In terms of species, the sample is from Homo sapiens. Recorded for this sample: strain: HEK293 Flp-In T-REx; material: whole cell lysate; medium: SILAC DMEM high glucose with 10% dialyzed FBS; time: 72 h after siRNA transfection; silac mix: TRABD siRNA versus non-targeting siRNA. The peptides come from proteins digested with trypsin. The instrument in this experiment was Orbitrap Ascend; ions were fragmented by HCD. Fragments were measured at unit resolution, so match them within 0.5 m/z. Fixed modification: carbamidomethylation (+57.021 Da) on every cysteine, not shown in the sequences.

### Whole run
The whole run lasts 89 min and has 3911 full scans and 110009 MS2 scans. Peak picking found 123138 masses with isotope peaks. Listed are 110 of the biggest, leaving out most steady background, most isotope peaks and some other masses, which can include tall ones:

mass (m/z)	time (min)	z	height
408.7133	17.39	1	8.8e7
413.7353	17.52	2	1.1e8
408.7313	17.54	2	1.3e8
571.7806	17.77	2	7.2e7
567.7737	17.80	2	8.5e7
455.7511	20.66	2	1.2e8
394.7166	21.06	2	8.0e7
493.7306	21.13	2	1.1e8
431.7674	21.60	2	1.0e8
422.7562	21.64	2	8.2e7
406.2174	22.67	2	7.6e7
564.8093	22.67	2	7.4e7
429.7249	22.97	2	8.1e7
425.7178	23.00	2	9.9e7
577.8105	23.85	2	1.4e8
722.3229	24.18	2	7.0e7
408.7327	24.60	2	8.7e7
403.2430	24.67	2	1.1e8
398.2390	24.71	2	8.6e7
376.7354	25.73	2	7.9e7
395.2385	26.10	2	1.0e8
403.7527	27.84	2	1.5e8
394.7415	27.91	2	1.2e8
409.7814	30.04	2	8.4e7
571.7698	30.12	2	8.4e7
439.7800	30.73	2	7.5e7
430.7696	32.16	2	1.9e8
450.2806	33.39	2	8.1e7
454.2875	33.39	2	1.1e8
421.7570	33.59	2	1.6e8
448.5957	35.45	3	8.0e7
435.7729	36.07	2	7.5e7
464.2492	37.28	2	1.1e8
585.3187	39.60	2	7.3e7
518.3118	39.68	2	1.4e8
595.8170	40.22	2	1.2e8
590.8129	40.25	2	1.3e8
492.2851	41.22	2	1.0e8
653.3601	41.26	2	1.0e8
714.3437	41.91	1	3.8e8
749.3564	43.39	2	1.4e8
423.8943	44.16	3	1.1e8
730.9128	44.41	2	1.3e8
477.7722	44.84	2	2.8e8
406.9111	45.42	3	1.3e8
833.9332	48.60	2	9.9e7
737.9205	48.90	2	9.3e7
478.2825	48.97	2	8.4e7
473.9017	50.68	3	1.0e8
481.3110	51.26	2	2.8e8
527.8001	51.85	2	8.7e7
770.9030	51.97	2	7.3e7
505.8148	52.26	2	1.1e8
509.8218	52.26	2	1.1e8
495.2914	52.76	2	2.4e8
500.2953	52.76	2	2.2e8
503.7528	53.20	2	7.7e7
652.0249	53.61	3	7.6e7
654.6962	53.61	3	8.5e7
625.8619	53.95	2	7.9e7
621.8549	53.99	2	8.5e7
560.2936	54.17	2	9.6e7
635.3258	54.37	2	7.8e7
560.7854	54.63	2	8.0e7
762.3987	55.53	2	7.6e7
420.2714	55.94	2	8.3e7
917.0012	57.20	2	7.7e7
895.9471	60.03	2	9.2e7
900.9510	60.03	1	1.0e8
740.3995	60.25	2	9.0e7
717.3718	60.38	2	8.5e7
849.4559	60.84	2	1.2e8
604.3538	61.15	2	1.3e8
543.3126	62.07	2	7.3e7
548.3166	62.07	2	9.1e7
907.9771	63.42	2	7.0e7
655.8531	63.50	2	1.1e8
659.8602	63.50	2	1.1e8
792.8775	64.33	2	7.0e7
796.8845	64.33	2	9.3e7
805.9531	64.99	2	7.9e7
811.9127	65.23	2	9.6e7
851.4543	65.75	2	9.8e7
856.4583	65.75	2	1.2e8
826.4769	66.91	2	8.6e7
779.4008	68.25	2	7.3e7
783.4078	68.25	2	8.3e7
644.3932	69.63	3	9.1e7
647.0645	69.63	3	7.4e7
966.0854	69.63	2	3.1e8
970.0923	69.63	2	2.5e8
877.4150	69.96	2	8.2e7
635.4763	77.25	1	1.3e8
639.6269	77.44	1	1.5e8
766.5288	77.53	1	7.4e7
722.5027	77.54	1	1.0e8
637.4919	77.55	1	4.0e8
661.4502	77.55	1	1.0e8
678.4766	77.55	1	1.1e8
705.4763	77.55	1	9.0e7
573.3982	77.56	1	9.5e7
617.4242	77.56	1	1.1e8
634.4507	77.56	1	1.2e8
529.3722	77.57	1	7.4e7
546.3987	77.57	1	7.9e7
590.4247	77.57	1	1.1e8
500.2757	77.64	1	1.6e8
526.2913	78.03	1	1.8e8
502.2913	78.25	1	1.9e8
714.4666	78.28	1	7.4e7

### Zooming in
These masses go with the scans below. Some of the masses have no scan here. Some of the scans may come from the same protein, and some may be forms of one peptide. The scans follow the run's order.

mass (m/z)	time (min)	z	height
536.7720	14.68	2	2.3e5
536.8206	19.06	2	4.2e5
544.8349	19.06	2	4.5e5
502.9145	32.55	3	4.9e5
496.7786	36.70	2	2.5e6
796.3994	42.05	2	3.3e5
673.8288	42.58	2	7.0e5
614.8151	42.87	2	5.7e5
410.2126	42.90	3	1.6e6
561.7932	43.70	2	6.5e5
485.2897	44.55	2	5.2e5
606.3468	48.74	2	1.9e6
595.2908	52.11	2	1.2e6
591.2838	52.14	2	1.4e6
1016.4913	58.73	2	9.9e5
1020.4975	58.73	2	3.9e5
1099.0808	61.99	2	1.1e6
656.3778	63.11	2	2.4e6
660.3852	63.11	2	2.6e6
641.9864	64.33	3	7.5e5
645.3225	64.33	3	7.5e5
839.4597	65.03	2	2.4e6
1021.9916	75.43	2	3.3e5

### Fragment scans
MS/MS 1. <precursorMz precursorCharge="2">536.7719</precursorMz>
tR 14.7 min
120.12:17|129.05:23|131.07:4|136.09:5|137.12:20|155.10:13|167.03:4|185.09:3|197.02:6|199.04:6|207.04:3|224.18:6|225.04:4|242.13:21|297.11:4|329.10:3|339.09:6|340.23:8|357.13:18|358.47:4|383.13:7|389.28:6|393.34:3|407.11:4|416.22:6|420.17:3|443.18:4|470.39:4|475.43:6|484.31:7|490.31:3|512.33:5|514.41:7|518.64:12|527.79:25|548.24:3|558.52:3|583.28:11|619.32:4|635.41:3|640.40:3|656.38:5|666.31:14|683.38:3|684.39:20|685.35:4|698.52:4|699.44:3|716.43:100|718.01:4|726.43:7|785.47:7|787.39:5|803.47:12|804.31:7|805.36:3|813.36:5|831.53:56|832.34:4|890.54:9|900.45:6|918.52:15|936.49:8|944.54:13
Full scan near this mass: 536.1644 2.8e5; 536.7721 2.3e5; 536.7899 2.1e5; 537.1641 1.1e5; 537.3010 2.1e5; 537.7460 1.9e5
Proposed peptide: R[Label:13C(6)15N(4)]TDEATFSK[Label:13C(6)15N(2)] 0.99
Peak assignments:
* 155.10 = y(1)
* 242.13 = y(2)
* 389.28 = y(3)
* 490.31 = y(4)
* 383.13 = b(3)
* 512.33 = b(4)
* 583.28 = b(5)
* 684.39 = b(6)
* 831.53 = b(7)
* 918.52 = b(8)
* 137.12 = y(1)-H2O
* 224.18 = y(2)-H2O
* 787.39 = y(7)-H2O
* 666.31 = b(6)-H2O
* 813.36 = b(7)-H2O
* 900.45 = b(8)-H2O
* 803.47 = a(7)
* 527.79 = prec-H2O++
* 120.12 = imm F
* 685.35 = b(6) M+1
* 832.34 = b(7) M+1

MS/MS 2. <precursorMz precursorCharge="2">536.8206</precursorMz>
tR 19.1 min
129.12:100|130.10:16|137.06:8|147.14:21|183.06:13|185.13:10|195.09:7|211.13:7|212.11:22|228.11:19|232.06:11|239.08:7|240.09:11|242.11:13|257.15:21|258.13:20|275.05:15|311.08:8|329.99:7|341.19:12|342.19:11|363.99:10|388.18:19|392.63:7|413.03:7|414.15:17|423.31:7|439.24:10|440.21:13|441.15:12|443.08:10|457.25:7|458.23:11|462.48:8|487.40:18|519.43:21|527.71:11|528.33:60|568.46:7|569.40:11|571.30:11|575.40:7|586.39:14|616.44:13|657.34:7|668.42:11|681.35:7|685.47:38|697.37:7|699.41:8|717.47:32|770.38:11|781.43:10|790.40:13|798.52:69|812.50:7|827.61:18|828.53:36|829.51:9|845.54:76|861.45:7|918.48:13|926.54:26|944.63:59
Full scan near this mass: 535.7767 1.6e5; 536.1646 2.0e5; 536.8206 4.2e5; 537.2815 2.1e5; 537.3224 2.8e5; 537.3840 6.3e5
Proposed peptide: KVQTEVLQK 0.99
Peak assignments:
* 147.14 = y(1)
* 388.18 = y(3)
* 487.40 = y(4)
* 616.44 = y(5)
* 717.47 = y(6)
* 845.54 = y(7)
* 423.31 = y(7)++
* 944.63 = y(8)
* 228.11 = b(2)
* 457.25 = b(4)
* 586.39 = b(5)
* 685.47 = b(6)
* 798.52 = b(7)
* 926.54 = b(8)
* 129.12 = y(1)-H2O
* 257.15 = y(2)-H2O
* 699.41 = y(6)-H2O
* 828.53 = y(7)-NH3
* 211.13 = b(2)-NH3
* 439.24 = b(4)-H2O
* 440.21 = b(4)-NH3
* 568.46 = b(5)-H2O
* 569.40 = b(5)-NH3
* 668.42 = b(6)-NH3
* 781.43 = b(7)-NH3
* 829.51 = y(7)-NH3 M+1

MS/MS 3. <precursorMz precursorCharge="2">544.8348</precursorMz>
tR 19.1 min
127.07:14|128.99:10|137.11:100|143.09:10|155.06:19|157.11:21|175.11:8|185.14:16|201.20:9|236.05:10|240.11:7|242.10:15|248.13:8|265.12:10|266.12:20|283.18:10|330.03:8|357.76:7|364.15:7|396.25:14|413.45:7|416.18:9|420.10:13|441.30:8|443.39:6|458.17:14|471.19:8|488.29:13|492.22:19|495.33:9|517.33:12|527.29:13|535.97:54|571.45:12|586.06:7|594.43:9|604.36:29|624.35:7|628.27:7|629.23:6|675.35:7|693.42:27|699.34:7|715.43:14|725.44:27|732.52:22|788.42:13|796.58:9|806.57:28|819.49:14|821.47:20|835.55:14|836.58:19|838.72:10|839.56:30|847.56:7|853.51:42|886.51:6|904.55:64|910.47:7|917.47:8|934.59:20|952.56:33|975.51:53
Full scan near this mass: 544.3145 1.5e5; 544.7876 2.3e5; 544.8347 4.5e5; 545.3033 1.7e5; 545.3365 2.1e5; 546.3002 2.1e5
Proposed peptide: K[Label:13C(6)15N(2)]VQTEVLQK[Label:13C(6)15N(2)] 0.99
Peak assignments:
* 155.06 = y(1)
* 283.18 = y(2)
* 396.25 = y(3)
* 495.33 = y(4)
* 248.13 = y(4)++
* 624.35 = y(5)
* 725.44 = y(6)
* 853.51 = y(7)
* 952.56 = y(8)
* 364.15 = b(3)
* 594.43 = b(5)
* 693.42 = b(6)
* 806.57 = b(7)
* 934.59 = b(8)
* 137.11 = y(1)-H2O
* 265.12 = y(2)-H2O
* 675.35 = b(6)-H2O
* 788.42 = b(7)-H2O
* 917.47 = b(8)-NH3
* 535.97 = prec-H2O++

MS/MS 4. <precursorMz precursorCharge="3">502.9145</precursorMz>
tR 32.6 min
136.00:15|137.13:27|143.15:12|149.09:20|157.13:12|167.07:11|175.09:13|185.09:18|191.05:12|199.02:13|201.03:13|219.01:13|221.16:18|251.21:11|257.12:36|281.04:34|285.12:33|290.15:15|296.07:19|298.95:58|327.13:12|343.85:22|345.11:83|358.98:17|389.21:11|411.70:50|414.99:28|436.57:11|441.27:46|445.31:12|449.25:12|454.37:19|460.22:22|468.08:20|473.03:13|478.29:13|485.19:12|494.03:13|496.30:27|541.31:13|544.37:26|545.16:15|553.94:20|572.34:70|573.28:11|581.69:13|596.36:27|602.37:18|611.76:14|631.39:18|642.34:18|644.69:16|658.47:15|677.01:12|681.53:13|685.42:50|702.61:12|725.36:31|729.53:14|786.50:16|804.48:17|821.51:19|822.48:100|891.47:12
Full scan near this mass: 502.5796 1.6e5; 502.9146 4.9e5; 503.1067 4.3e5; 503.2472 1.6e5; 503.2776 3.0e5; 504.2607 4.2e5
Proposed peptide: HFVGMLPEK[Label:13C(6)15N(2)]DCR[Label:13C(6)15N(4)] 0.99
Peak assignments:
* 185.09 = y(1)
* 345.11 = y(2)
* 460.22 = y(3)
* 596.36 = y(4)
* 298.95 = y(4)++
* 725.36 = y(5)
* 822.48 = y(6)
* 411.70 = y(6)++
* 611.76 = y(10)++
* 285.12 = b(2)
* 143.15 = b(2)++
* 441.27 = b(4)
* 221.16 = b(4)++
* 572.34 = b(5)
* 257.12 = a(2)
* 685.42 = b(6) or y(11)++
* 573.28 = b(5) M+1

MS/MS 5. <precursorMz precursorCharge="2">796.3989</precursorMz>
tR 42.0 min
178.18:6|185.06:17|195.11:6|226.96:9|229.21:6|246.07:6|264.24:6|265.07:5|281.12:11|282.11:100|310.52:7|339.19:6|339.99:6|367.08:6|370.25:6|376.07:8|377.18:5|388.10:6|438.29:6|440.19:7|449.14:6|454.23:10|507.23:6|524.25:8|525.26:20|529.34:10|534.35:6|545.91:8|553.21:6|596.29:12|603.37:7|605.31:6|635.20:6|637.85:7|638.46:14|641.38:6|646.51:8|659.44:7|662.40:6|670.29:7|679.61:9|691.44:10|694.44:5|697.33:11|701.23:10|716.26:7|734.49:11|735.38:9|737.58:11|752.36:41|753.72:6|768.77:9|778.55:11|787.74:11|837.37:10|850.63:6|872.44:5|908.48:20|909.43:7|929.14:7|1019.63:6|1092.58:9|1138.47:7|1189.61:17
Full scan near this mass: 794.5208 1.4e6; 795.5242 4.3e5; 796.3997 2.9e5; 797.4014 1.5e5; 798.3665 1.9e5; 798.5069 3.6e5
Proposed peptide: ETGDPGGQLVLAGDPR[Label:13C(6)15N(4)] 0.99
Peak assignments:
* 185.06 = y(1)
* 282.11 = y(2)
* 454.23 = y(4)
* 525.26 = y(5)
* 638.46 = y(6)
* 737.58 = y(7)
* 850.63 = y(8)
* 1092.58 = y(11)
* 1189.61 = y(12)
* 1138.47 = b(12)
* 264.24 = y(2)-H2O
* 507.23 = y(5)-H2O
* 596.29 = b(7)-H2O
* 837.37 = b(9)-H2O
* 529.34 = a(6)

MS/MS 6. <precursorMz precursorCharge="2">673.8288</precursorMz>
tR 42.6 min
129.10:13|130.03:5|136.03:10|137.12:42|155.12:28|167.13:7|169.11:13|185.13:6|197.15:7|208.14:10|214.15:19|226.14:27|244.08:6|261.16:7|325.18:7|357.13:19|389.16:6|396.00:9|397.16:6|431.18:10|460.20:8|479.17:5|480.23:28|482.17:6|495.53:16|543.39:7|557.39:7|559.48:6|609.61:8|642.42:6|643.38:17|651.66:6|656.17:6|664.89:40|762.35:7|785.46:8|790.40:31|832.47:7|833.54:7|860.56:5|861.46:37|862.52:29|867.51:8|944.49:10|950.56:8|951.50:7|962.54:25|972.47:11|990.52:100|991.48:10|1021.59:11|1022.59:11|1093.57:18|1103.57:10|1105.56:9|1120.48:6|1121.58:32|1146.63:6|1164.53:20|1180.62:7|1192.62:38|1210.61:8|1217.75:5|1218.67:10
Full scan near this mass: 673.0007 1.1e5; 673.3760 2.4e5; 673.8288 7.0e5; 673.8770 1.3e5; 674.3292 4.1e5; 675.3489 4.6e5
Proposed peptide: R[Label:13C(6)15N(4)]PTDYFAEMAK[Label:13C(6)15N(2)] 0.99
Peak assignments:
* 155.12 = y(1)
* 226.14 = y(2)
* 357.13 = y(3)
* 557.39 = y(5)
* 867.51 = y(7)
* 1180.62 = y(10)
* 480.23 = b(4)
* 643.38 = b(5)
* 790.40 = b(6)
* 861.46 = b(7)
* 990.52 = b(8)
* 1121.58 = b(9)
* 1192.62 = b(10)
* 137.12 = y(1)-H2O
* 208.14 = y(2)-H2O
* 972.47 = b(8)-H2O
* 1103.57 = b(9)-H2O
* 762.35 = a(6)
* 962.54 = a(8)
* 1093.57 = a(9)
* 1164.53 = a(10)
* 664.89 = prec-H2O++
* 136.03 = imm Y
* 991.48 = b(8) M+1

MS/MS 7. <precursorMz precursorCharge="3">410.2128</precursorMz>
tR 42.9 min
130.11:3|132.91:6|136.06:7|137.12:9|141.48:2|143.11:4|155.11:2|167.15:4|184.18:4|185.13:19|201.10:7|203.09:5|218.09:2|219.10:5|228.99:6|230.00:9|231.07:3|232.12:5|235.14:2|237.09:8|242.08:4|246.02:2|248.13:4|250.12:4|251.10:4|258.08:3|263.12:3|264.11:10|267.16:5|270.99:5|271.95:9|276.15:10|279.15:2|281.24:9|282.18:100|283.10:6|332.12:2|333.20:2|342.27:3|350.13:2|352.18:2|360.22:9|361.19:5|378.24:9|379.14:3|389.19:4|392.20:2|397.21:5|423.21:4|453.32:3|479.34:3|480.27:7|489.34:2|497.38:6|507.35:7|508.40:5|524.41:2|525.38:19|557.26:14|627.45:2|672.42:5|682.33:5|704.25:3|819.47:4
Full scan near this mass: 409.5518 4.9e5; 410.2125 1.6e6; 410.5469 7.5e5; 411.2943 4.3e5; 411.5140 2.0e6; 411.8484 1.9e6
Proposed peptide: K[Label:13C(6)15N(2)]LQFFCDPR[Label:13C(6)15N(4)] 0.99
Peak assignments:
* 185.13 = y(1)
* 282.18 = y(2)
* 397.21 = y(3)
* 557.26 = y(4)
* 279.15 = y(4)++
* 704.25 = y(5)
* 250.12 = b(2)
* 378.24 = b(3)
* 525.38 = b(4)
* 672.42 = b(5)
* 167.15 = y(1)-H2O
* 264.11 = y(2)-H2O
* 360.22 = b(3)-H2O
* 507.35 = b(4)-H2O

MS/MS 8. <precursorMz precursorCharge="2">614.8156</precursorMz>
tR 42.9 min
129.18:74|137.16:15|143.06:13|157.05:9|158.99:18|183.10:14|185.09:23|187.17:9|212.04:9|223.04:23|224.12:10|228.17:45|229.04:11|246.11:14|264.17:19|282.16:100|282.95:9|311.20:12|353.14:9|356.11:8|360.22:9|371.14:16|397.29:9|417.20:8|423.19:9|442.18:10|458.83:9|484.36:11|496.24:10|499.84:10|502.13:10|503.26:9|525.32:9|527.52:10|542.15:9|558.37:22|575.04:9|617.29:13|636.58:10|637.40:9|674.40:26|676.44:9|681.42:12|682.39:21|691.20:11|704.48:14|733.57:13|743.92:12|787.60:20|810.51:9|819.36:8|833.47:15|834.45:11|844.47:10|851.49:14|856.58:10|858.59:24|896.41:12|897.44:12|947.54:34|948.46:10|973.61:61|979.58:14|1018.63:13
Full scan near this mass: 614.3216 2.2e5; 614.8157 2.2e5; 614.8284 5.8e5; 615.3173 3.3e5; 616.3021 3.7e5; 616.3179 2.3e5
The same neutral mass as scan 7, at another charge and at about the same time. Recurring here: that scan's b(4), y(1), y(2), y(3) and y(5).
Proposed peptide: K[Label:13C(6)15N(2)]LQFFCDPR[Label:13C(6)15N(4)] 0.99
Peak assignments:
* 185.09 = y(1)
* 282.16 = y(2)
* 397.29 = y(3)
* 704.48 = y(5)
* 851.49 = y(6)
* 979.58 = y(7)
* 525.32 = b(4)
* 947.54 = b(7)
* 264.17 = y(2)-H2O
* 833.47 = y(6)-H2O
* 360.22 = b(3)-H2O
* 948.46 = b(7) M+1

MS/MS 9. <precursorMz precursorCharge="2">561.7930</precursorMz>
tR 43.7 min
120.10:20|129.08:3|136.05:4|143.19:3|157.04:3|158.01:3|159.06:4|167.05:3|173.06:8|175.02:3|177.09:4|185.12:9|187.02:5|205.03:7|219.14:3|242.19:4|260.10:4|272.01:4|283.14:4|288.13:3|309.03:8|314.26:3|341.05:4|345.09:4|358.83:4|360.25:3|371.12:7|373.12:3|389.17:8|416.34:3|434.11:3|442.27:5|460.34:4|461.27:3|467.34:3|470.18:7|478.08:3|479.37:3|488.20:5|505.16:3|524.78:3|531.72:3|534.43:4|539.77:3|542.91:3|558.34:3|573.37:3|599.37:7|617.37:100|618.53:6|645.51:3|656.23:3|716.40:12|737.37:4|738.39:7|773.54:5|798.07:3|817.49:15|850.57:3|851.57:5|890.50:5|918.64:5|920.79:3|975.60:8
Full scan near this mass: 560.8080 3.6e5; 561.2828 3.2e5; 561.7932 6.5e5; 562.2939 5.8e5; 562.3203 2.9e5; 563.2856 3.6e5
Proposed peptide: FGTTVPFTSR[Label:13C(6)15N(4)] 0.99
Peak assignments:
* 185.12 = y(1)
* 617.37 = y(5)
* 716.40 = y(6)
* 817.49 = y(7)
* 975.60 = y(9)
* 851.57 = b(8)
* 599.37 = y(5)-H2O
* 288.13 = b(3)-H2O
* 389.17 = b(4)-H2O
* 177.09 = a(2)
* 618.53 = y(5) M+1

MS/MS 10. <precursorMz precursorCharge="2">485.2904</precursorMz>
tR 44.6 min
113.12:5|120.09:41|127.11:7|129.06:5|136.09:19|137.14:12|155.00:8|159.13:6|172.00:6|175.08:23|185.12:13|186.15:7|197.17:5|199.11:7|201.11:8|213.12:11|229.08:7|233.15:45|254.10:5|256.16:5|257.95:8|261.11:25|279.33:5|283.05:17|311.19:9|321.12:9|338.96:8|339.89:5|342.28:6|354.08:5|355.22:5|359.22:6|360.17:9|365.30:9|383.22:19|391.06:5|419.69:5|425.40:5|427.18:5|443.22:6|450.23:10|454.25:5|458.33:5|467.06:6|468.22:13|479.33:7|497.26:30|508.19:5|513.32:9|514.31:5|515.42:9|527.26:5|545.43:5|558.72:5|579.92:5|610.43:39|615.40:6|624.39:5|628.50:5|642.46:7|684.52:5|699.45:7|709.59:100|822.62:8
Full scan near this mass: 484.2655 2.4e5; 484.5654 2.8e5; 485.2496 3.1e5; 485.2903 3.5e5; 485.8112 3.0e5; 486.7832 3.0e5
Proposed peptide: FIVLNPTR[Label:13C(6)15N(4)] 0.99
Peak assignments:
* 185.12 = y(1)
* 383.22 = y(3)
* 497.26 = y(4)
* 610.43 = y(5)
* 709.59 = y(6)
* 355.22 = y(6)++
* 261.11 = b(2)
* 360.17 = b(3)
* 684.52 = b(6)
* 365.30 = y(3)-H2O
* 479.33 = y(4)-H2O
* 342.28 = b(3)-H2O
* 233.15 = a(2)

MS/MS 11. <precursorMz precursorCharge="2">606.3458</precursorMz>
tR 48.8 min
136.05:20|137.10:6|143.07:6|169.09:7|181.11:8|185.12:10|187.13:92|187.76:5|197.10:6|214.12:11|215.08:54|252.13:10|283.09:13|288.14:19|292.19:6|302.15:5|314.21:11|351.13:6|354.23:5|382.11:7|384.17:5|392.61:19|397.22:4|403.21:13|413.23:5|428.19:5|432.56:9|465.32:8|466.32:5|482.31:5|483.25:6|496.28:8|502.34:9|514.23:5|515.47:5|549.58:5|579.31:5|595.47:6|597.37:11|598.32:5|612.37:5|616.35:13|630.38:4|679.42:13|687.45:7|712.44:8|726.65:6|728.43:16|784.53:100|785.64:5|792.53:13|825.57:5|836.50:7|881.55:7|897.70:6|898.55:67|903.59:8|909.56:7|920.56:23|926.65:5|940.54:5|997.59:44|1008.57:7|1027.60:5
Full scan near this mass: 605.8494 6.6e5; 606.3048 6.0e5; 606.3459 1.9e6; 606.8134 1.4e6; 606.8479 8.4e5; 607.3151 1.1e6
Proposed peptide: TLVNPANVTFK[Label:13C(6)15N(2)] 0.99
Peak assignments:
* 302.15 = y(2)
* 403.21 = y(3)
* 502.34 = y(4)
* 616.35 = y(5)
* 687.45 = y(6)
* 784.53 = y(7)
* 392.61 = y(7)++
* 898.55 = y(8)
* 997.59 = y(9)
* 215.08 = b(2)
* 314.21 = b(3)
* 428.19 = b(4)
* 881.55 = y(8)-NH3
* 197.10 = b(2)-H2O
* 579.31 = b(6)-NH3
* 792.53 = b(8)-NH3
* 187.13 = a(2)
* 597.37 = prec-H2O++
* 785.64 = y(7) M+1

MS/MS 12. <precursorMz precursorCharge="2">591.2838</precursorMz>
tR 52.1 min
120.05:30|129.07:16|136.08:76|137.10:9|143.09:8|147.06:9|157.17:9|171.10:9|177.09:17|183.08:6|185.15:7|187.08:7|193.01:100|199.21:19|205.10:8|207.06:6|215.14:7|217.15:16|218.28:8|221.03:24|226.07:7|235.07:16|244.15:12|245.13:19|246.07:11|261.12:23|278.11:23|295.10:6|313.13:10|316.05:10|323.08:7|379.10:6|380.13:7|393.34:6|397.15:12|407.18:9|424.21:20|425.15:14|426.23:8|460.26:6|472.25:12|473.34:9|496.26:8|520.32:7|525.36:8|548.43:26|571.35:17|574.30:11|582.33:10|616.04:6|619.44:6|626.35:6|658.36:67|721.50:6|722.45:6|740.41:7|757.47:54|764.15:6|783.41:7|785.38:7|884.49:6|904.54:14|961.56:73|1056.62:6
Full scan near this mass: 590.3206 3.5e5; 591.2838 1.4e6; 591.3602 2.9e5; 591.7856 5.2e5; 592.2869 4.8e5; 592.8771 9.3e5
Proposed peptide: GYGFVSFYNK 0.99
Peak assignments:
* 147.06 = y(1)
* 261.12 = y(2)
* 424.21 = y(3)
* 571.35 = y(4)
* 658.36 = y(5)
* 757.47 = y(6)
* 904.54 = y(7)
* 961.56 = y(8)
* 221.03 = b(2)
* 278.11 = b(3)
* 129.07 = y(1)-H2O
* 244.15 = y(2)-NH3
* 193.01 = a(2)
* 397.15 = a(4)
* 496.26 = a(5)
* 407.18 = b(4)-H2O or y(3)-NH3
* 582.33 = prec-H2O++
* 120.05 = imm F
* 136.08 = imm Y

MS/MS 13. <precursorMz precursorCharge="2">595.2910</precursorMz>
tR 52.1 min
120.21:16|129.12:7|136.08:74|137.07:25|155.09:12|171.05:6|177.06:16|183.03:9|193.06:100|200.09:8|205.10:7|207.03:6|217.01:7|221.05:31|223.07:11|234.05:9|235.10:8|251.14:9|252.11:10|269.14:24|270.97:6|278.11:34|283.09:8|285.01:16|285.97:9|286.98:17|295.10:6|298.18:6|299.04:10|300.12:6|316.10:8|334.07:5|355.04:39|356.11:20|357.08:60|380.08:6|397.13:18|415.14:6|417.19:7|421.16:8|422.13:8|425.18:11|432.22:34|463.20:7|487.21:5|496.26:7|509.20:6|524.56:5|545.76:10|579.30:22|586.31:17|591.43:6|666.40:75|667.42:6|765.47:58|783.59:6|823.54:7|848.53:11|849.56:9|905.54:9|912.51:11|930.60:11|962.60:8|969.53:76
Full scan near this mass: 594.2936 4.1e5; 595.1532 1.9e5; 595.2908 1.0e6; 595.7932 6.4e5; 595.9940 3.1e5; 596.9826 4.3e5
Compared with scan 12, this peptide measures about 8.01 Da heavier. Shared peaks include that scan's b(2) and b(3). Moved by the same mass: that scan's y(1) to 155.09, y(2) to 269.14, y(3) to 432.22, y(4) to 579.30, y(5) to 666.40.
Proposed peptide: GYGFVSFYNK[Label:13C(6)15N(2)] 0.99
Peak assignments:
* 155.09 = y(1)
* 269.14 = y(2)
* 432.22 = y(3)
* 579.30 = y(4)
* 666.40 = y(5)
* 765.47 = y(6)
* 912.51 = y(7)
* 969.53 = y(8)
* 221.05 = b(2)
* 278.11 = b(3)
* 425.18 = b(4)
* 251.14 = y(2)-H2O
* 252.11 = y(2)-NH3
* 415.14 = y(3)-NH3
* 193.06 = a(2)
* 397.13 = a(4)
* 496.26 = a(5)
* 586.31 = prec-H2O++
* 120.21 = imm F
* 136.08 = imm Y
* 667.42 = y(5) M+1

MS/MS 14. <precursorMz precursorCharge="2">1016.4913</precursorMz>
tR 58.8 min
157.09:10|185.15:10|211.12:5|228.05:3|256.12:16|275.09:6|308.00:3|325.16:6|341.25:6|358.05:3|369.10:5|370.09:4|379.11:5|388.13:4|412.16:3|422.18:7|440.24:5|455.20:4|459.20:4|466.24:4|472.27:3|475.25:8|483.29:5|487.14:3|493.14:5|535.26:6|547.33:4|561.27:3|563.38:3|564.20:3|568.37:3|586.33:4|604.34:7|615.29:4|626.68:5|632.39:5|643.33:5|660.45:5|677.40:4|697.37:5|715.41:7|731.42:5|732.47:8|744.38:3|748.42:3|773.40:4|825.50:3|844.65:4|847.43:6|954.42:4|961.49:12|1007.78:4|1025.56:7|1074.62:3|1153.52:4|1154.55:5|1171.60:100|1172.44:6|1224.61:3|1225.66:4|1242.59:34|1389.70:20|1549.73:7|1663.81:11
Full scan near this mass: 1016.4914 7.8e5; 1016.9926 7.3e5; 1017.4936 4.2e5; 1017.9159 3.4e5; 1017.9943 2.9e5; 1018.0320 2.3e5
Proposed peptide: ALALNCFAPINDQEGAEAK 0.99
Peak assignments:
* 475.25 = y(5)
* 604.34 = y(6)
* 732.47 = y(7)
* 847.43 = y(8)
* 961.49 = y(9)
* 1074.62 = y(10)
* 1171.60 = y(11)
* 1242.59 = y(12)
* 1389.70 = y(13)
* 1549.73 = y(14)
* 1663.81 = y(15)
* 185.15 = b(2)
* 256.12 = b(3)
* 483.29 = b(5)
* 643.33 = b(6)
* 715.41 = y(7)-NH3
* 1153.52 = y(11)-H2O
* 1154.55 = y(11)-NH3
* 1224.61 = y(12)-H2O
* 1225.66 = y(12)-NH3
* 466.24 = b(5)-NH3
* 773.40 = b(7)-NH3
* 157.09 = a(2)
* 341.25 = a(4)
* 615.29 = a(6)
* 1172.44 = y(11) M+1

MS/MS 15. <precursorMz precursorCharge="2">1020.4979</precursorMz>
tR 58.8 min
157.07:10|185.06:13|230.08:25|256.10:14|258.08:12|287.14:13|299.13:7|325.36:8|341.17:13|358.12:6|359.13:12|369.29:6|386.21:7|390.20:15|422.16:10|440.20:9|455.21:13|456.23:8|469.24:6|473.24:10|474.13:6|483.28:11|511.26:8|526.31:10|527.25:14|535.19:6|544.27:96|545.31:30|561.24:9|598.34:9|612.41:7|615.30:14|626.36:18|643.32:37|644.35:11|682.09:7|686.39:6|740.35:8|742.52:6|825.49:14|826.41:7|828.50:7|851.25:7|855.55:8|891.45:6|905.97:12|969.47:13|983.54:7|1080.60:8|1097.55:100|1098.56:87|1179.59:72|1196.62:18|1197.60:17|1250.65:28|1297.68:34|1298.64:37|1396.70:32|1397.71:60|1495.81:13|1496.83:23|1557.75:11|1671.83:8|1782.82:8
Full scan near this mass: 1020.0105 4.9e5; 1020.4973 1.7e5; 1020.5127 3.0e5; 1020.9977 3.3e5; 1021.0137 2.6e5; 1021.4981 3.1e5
Compared with scan 14, this peptide measures about 8.01 Da heavier. Shared peaks include scan 14's b(2), b(3) and b(6). Shifted by that mass: that scan's y(6) to 612.41, y(7) to 740.35, y(8) to 855.55, y(9) to 969.47, y(11) to 1179.59.
Proposed peptide: ALALNCFAPINDQEGAEAK[Label:13C(6)15N(2)] 0.99
Peak assignments:
* 612.41 = y(6)
* 740.35 = y(7)
* 855.55 = y(8)
* 969.47 = y(9)
* 1179.59 = y(11)
* 1250.65 = y(12)
* 1397.71 = y(13)
* 1671.83 = y(15)
* 185.06 = b(2)
* 256.10 = b(3)
* 369.29 = b(4)
* 643.32 = b(6)
* 626.36 = b(6)-NH3
* 157.07 = a(2)
* 615.30 = a(6)
* 483.28 = y(5) or b(5)
* 1557.75 = y(14) or b(14)
* 644.35 = b(6) M+1

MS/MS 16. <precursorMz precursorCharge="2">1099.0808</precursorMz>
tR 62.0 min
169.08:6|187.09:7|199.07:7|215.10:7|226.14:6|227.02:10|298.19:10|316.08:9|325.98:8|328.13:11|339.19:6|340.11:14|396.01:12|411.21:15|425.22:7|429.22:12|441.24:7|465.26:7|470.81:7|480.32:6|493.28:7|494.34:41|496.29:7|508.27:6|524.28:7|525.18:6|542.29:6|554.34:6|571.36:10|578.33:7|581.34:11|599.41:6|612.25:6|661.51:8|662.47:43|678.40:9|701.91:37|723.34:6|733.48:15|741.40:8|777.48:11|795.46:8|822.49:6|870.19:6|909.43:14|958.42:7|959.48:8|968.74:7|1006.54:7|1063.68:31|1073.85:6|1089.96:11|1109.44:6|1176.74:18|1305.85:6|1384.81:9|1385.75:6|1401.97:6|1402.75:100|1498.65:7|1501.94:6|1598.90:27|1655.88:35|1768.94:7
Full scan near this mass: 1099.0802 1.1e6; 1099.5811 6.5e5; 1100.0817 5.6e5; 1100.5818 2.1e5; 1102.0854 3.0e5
Proposed peptide: LDVTLGPVPEIGGSEAPAPQNK[Label:13C(6)15N(2)] 0.99
Peak assignments:
* 494.34 = y(4)
* 662.47 = y(6)
* 733.48 = y(7)
* 1006.54 = y(10)
* 1063.68 = y(11)
* 1176.74 = y(12)
* 1305.85 = y(13)
* 1402.75 = y(14)
* 701.91 = y(14)++
* 1501.94 = y(15)
* 1598.90 = y(16)
* 1655.88 = y(17)
* 1768.94 = y(18)
* 328.13 = b(3)
* 429.22 = b(4)
* 542.29 = b(5)
* 599.41 = b(6)
* 795.46 = b(8)
* 1384.81 = y(14)-H2O
* 411.21 = b(4)-H2O
* 524.28 = b(5)-H2O
* 581.34 = b(6)-H2O
* 678.40 = b(7)-H2O
* 777.48 = b(8)-H2O
* 571.36 = a(6)
* 1089.96 = prec-H2O++

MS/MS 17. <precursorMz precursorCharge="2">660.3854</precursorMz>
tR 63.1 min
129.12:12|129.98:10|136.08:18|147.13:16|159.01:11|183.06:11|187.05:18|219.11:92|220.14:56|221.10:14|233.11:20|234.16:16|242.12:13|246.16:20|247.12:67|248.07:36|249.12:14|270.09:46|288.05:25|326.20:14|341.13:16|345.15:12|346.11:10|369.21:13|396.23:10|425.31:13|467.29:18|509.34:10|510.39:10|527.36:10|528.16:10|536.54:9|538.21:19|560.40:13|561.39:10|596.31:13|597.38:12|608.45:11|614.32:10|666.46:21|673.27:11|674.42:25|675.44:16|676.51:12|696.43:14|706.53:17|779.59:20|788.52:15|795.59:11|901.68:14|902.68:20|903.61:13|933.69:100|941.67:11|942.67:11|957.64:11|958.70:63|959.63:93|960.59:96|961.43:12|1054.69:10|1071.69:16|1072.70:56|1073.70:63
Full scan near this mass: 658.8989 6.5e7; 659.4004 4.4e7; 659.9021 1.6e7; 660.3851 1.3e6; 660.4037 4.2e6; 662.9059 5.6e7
Proposed peptide: GETVPLDVLQIK[Label:13C(6)15N(2)] 0.85
Peak assignments:
* 396.23 = y(3)
* 509.34 = y(4)
* 608.45 = y(5)
* 933.69 = y(8)
* 187.05 = b(2)
* 288.05 = b(3)
* 270.09 = b(3)-H2O
* 369.21 = b(4)-H2O
* 159.01 = a(2)

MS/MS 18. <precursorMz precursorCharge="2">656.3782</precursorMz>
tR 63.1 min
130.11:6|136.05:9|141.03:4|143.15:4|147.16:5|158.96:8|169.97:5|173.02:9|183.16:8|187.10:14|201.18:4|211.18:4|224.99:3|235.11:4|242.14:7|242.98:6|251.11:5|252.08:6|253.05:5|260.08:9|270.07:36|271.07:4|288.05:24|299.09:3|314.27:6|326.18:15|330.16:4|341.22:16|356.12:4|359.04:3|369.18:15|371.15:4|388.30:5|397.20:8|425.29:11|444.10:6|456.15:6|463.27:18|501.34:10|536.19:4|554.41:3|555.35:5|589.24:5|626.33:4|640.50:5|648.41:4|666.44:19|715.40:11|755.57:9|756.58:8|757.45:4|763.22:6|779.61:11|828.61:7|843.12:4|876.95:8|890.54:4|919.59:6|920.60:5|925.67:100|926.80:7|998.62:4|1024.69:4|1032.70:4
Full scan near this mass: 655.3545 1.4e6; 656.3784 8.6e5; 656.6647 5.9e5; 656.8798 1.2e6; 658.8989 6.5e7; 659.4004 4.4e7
Compared with scan 17, the neutral mass is about 8.01 Da lighter. The peaks in common include that scan's b(2) and b(3). Shifted by that mass: that scan's y(3) to 388.30, y(4) to 501.34, y(8) to 925.67.
Proposed peptide: GETVPLDVLQIK 0.99
Peak assignments:
* 147.16 = y(1)
* 388.30 = y(3)
* 501.34 = y(4)
* 715.40 = y(6)
* 828.61 = y(7)
* 925.67 = y(8)
* 463.27 = y(8)++
* 187.10 = b(2)
* 288.05 = b(3)
* 130.11 = y(1)-NH3
* 242.14 = y(2)-H2O
* 371.15 = y(3)-NH3
* 270.07 = b(3)-H2O
* 369.18 = b(4)-H2O
* 158.96 = a(2)
* 456.15 = a(5)
* 260.08 = a(3) or y(2)
* 926.80 = y(8) M+1

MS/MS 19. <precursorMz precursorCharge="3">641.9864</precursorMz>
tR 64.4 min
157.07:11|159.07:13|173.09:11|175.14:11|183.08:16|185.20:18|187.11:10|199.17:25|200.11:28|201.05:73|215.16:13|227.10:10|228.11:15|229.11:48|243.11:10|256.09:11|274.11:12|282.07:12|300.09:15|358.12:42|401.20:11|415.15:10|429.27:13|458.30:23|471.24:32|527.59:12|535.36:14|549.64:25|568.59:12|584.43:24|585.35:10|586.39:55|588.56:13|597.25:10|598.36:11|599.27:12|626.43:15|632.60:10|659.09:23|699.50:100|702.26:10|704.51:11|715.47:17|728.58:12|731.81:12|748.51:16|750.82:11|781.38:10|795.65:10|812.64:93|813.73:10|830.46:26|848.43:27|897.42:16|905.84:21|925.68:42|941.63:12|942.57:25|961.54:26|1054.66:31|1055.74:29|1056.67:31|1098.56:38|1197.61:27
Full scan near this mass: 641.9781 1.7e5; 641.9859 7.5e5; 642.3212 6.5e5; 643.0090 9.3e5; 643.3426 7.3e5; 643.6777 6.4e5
Proposed peptide: LDAENAIVHMGGQWLGGR 0.99
Peak assignments:
* 175.14 = y(1)
* 830.46 = y(8)
* 961.54 = y(9)
* 1098.56 = y(10)
* 549.64 = y(10)++
* 1197.61 = y(11)
* 599.27 = y(11)++
* 748.51 = y(14)++
* 848.43 = y(16)++
* 905.84 = y(17)++
* 229.11 = b(2)
* 300.09 = b(3)
* 429.27 = b(4)
* 597.25 = b(6)-NH3
* 201.05 = a(2)
* 401.20 = a(4)
* 215.16 = y(2)-NH3 or b(4)++
* 159.07 = imm W

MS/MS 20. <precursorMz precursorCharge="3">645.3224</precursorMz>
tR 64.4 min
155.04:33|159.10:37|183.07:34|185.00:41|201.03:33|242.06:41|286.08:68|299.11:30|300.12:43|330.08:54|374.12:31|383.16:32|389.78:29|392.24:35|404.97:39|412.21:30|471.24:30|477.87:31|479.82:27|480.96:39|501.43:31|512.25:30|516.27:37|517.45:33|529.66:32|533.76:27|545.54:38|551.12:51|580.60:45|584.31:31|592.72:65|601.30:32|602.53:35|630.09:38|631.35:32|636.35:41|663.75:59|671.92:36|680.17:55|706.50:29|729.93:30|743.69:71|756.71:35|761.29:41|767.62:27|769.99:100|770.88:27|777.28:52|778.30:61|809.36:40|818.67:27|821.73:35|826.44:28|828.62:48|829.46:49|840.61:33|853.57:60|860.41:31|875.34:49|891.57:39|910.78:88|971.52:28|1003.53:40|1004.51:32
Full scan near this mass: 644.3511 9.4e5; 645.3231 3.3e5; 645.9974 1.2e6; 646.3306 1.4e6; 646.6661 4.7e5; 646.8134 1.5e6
Against scan 19, this peptide measures about 10.01 Da heavier. Recurring here: scan 19's b(3). Moved by the same mass, divided by the ion's charge: that scan's y(1) to 185.00, y(8) to 840.61, y(9) to 971.52, y(16)++ to 853.57, y(17)++ to 910.78.
Proposed peptide: LDAENAIVHMGGQWLGGR[Label:13C(6)15N(4)] 0.99
Peak assignments:
* 185.00 = y(1)
* 242.06 = y(2)
* 299.11 = y(3)
* 412.21 = y(4)
* 840.61 = y(8)
* 971.52 = y(9)
* 853.57 = y(16)++
* 910.78 = y(17)++
* 300.12 = b(3)
* 826.44 = b(8)
* 818.67 = b(15)++
* 875.34 = b(17)++
* 201.03 = a(2)
* 159.10 = imm W

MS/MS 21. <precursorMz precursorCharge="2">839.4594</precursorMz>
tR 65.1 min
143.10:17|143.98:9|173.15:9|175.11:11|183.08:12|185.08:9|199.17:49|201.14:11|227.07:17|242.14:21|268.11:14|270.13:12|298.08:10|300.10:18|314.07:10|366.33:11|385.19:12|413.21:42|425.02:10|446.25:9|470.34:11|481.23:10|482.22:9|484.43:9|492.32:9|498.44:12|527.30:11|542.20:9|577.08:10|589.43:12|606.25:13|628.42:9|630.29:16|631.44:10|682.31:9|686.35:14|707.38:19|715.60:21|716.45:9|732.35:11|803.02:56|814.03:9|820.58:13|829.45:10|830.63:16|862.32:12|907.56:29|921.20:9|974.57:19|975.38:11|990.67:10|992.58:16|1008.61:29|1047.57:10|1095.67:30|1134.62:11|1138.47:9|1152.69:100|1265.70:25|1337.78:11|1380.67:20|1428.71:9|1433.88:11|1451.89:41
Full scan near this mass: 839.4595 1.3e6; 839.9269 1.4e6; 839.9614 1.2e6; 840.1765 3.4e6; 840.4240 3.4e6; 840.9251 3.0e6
Proposed peptide: LIADLGSTSITNLGFR 0.99
Peak assignments:
* 175.11 = y(1)
* 492.32 = y(4)
* 606.25 = y(5)
* 707.38 = y(6)
* 820.58 = y(7)
* 907.56 = y(8)
* 1008.61 = y(9)
* 1095.67 = y(10)
* 1152.69 = y(11)
* 577.08 = y(11)++
* 1265.70 = y(12)
* 1380.67 = y(13)
* 1451.89 = y(14)
* 227.07 = b(2)
* 298.08 = b(3)
* 413.21 = b(4)
* 589.43 = y(5)-NH3
* 990.67 = y(9)-H2O
* 1134.62 = y(11)-H2O
* 199.17 = a(2)
* 270.13 = a(3)
* 385.19 = a(4)
* 498.44 = a(5)
* 830.63 = prec-H2O++

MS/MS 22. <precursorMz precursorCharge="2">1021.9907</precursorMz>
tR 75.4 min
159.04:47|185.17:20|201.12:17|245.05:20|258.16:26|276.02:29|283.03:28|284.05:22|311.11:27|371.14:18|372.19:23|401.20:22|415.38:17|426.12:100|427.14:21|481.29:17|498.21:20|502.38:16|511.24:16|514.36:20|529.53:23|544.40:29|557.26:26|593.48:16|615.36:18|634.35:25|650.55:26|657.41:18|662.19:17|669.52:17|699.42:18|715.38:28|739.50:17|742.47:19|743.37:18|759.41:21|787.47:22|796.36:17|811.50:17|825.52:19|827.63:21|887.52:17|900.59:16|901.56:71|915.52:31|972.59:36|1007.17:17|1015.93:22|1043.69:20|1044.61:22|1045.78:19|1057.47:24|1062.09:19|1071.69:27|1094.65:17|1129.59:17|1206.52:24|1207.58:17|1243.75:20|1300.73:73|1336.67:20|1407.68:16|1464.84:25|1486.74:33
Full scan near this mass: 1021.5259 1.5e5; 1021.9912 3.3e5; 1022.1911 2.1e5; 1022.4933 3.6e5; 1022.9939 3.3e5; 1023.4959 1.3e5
Proposed peptide: YFDMWGGDVAPFIEFLK[Label:13C(6)15N(2)] 0.99
Peak assignments:
* 415.38 = y(3)
* 544.40 = y(4)
* 657.41 = y(5)
* 901.56 = y(7)
* 972.59 = y(8)
* 1071.69 = y(9)
* 1243.75 = y(11)
* 1300.73 = y(12)
* 1486.74 = y(13)
* 311.11 = b(2)
* 426.12 = b(3)
* 557.26 = b(4)
* 743.37 = b(5)
* 787.47 = y(6)-NH3
* 715.38 = a(5)
* 159.04 = imm W
* 427.14 = b(3) M+1

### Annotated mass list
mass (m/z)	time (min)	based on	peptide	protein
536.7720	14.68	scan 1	R[Label:13C(6)15N(4)]TDEATFSK[Label:13C(6)15N(2)]	AGK
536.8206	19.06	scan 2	KVQTEVLQK	EBNA1BP2
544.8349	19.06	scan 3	K[Label:13C(6)15N(2)]VQTEVLQK[Label:13C(6)15N(2)]	EBNA1BP2
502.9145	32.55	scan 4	HFVGMLPEK[Label:13C(6)15N(2)]DCR[Label:13C(6)15N(4)]	DSTN
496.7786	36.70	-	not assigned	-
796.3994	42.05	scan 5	ETGDPGGQLVLAGDPR[Label:13C(6)15N(4)]	MOV10
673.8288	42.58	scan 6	R[Label:13C(6)15N(4)]PTDYFAEMAK[Label:13C(6)15N(2)]	EBNA1BP2
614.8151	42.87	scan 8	K[Label:13C(6)15N(2)]LQFFCDPR[Label:13C(6)15N(4)]	AGK
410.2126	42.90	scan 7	K[Label:13C(6)15N(2)]LQFFCDPR[Label:13C(6)15N(4)]	AGK
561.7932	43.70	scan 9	FGTTVPFTSR[Label:13C(6)15N(4)]	PALS2
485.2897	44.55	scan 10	FIVLNPTR[Label:13C(6)15N(4)]	PALS2
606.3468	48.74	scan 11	TLVNPANVTFK[Label:13C(6)15N(2)]	LYPLA1
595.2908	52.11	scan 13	GYGFVSFYNK[Label:13C(6)15N(2)]	TIAL1
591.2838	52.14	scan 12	GYGFVSFYNK	TIAL1
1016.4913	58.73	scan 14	ALALNCFAPINDQEGAEAK	UHRF1
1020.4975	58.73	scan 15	ALALNCFAPINDQEGAEAK[Label:13C(6)15N(2)]	UHRF1
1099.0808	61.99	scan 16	LDVTLGPVPEIGGSEAPAPQNK[Label:13C(6)15N(2)]	EBNA1BP2
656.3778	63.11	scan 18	GETVPLDVLQIK	AGK
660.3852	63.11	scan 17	GETVPLDVLQIK[Label:13C(6)15N(2)]	AGK
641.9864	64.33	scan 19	LDAENAIVHMGGQWLGGR	TIAL1
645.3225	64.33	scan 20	LDAENAIVHMGGQWLGGR[Label:13C(6)15N(4)]	TIAL1
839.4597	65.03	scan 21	LIADLGSTSITNLGFR	FAM3C
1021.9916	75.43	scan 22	YFDMWGGDVAPFIEFLK[Label:13C(6)15N(2)]	FAM3C

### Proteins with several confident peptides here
- Scans 1, 7, 8, 17 and 18: 3 peptides of Acylglycerol kinase, mitochondrial (AGK, Q53H12). These scans cover residues 138-146, 185-196 and 403-411 of its 422 residues.
- Scans 2, 3, 6 and 16: 3 peptides of Probable rRNA-processing protein EBP2 (EBNA1BP2, Q99848). These scans cover residues 70-91, 132-142 and 179-187 of its 306 residues.
- Scans 9 and 10: 2 peptides of Protein PALS2 (PALS2, Q9NZW5). These scans cover residues 358-375 of its 540 residues.
- Scans 12, 13, 19 and 20: 2 peptides of Nucleolysin TIAR (TIAL1, Q01085). These scans cover residues 139-166 of its 375 residues.
- Scans 21 and 22: 2 peptides of Protein FAM3C (FAM3C, Q92520). These scans cover residues 121-137 and 164-179 of its 227 residues.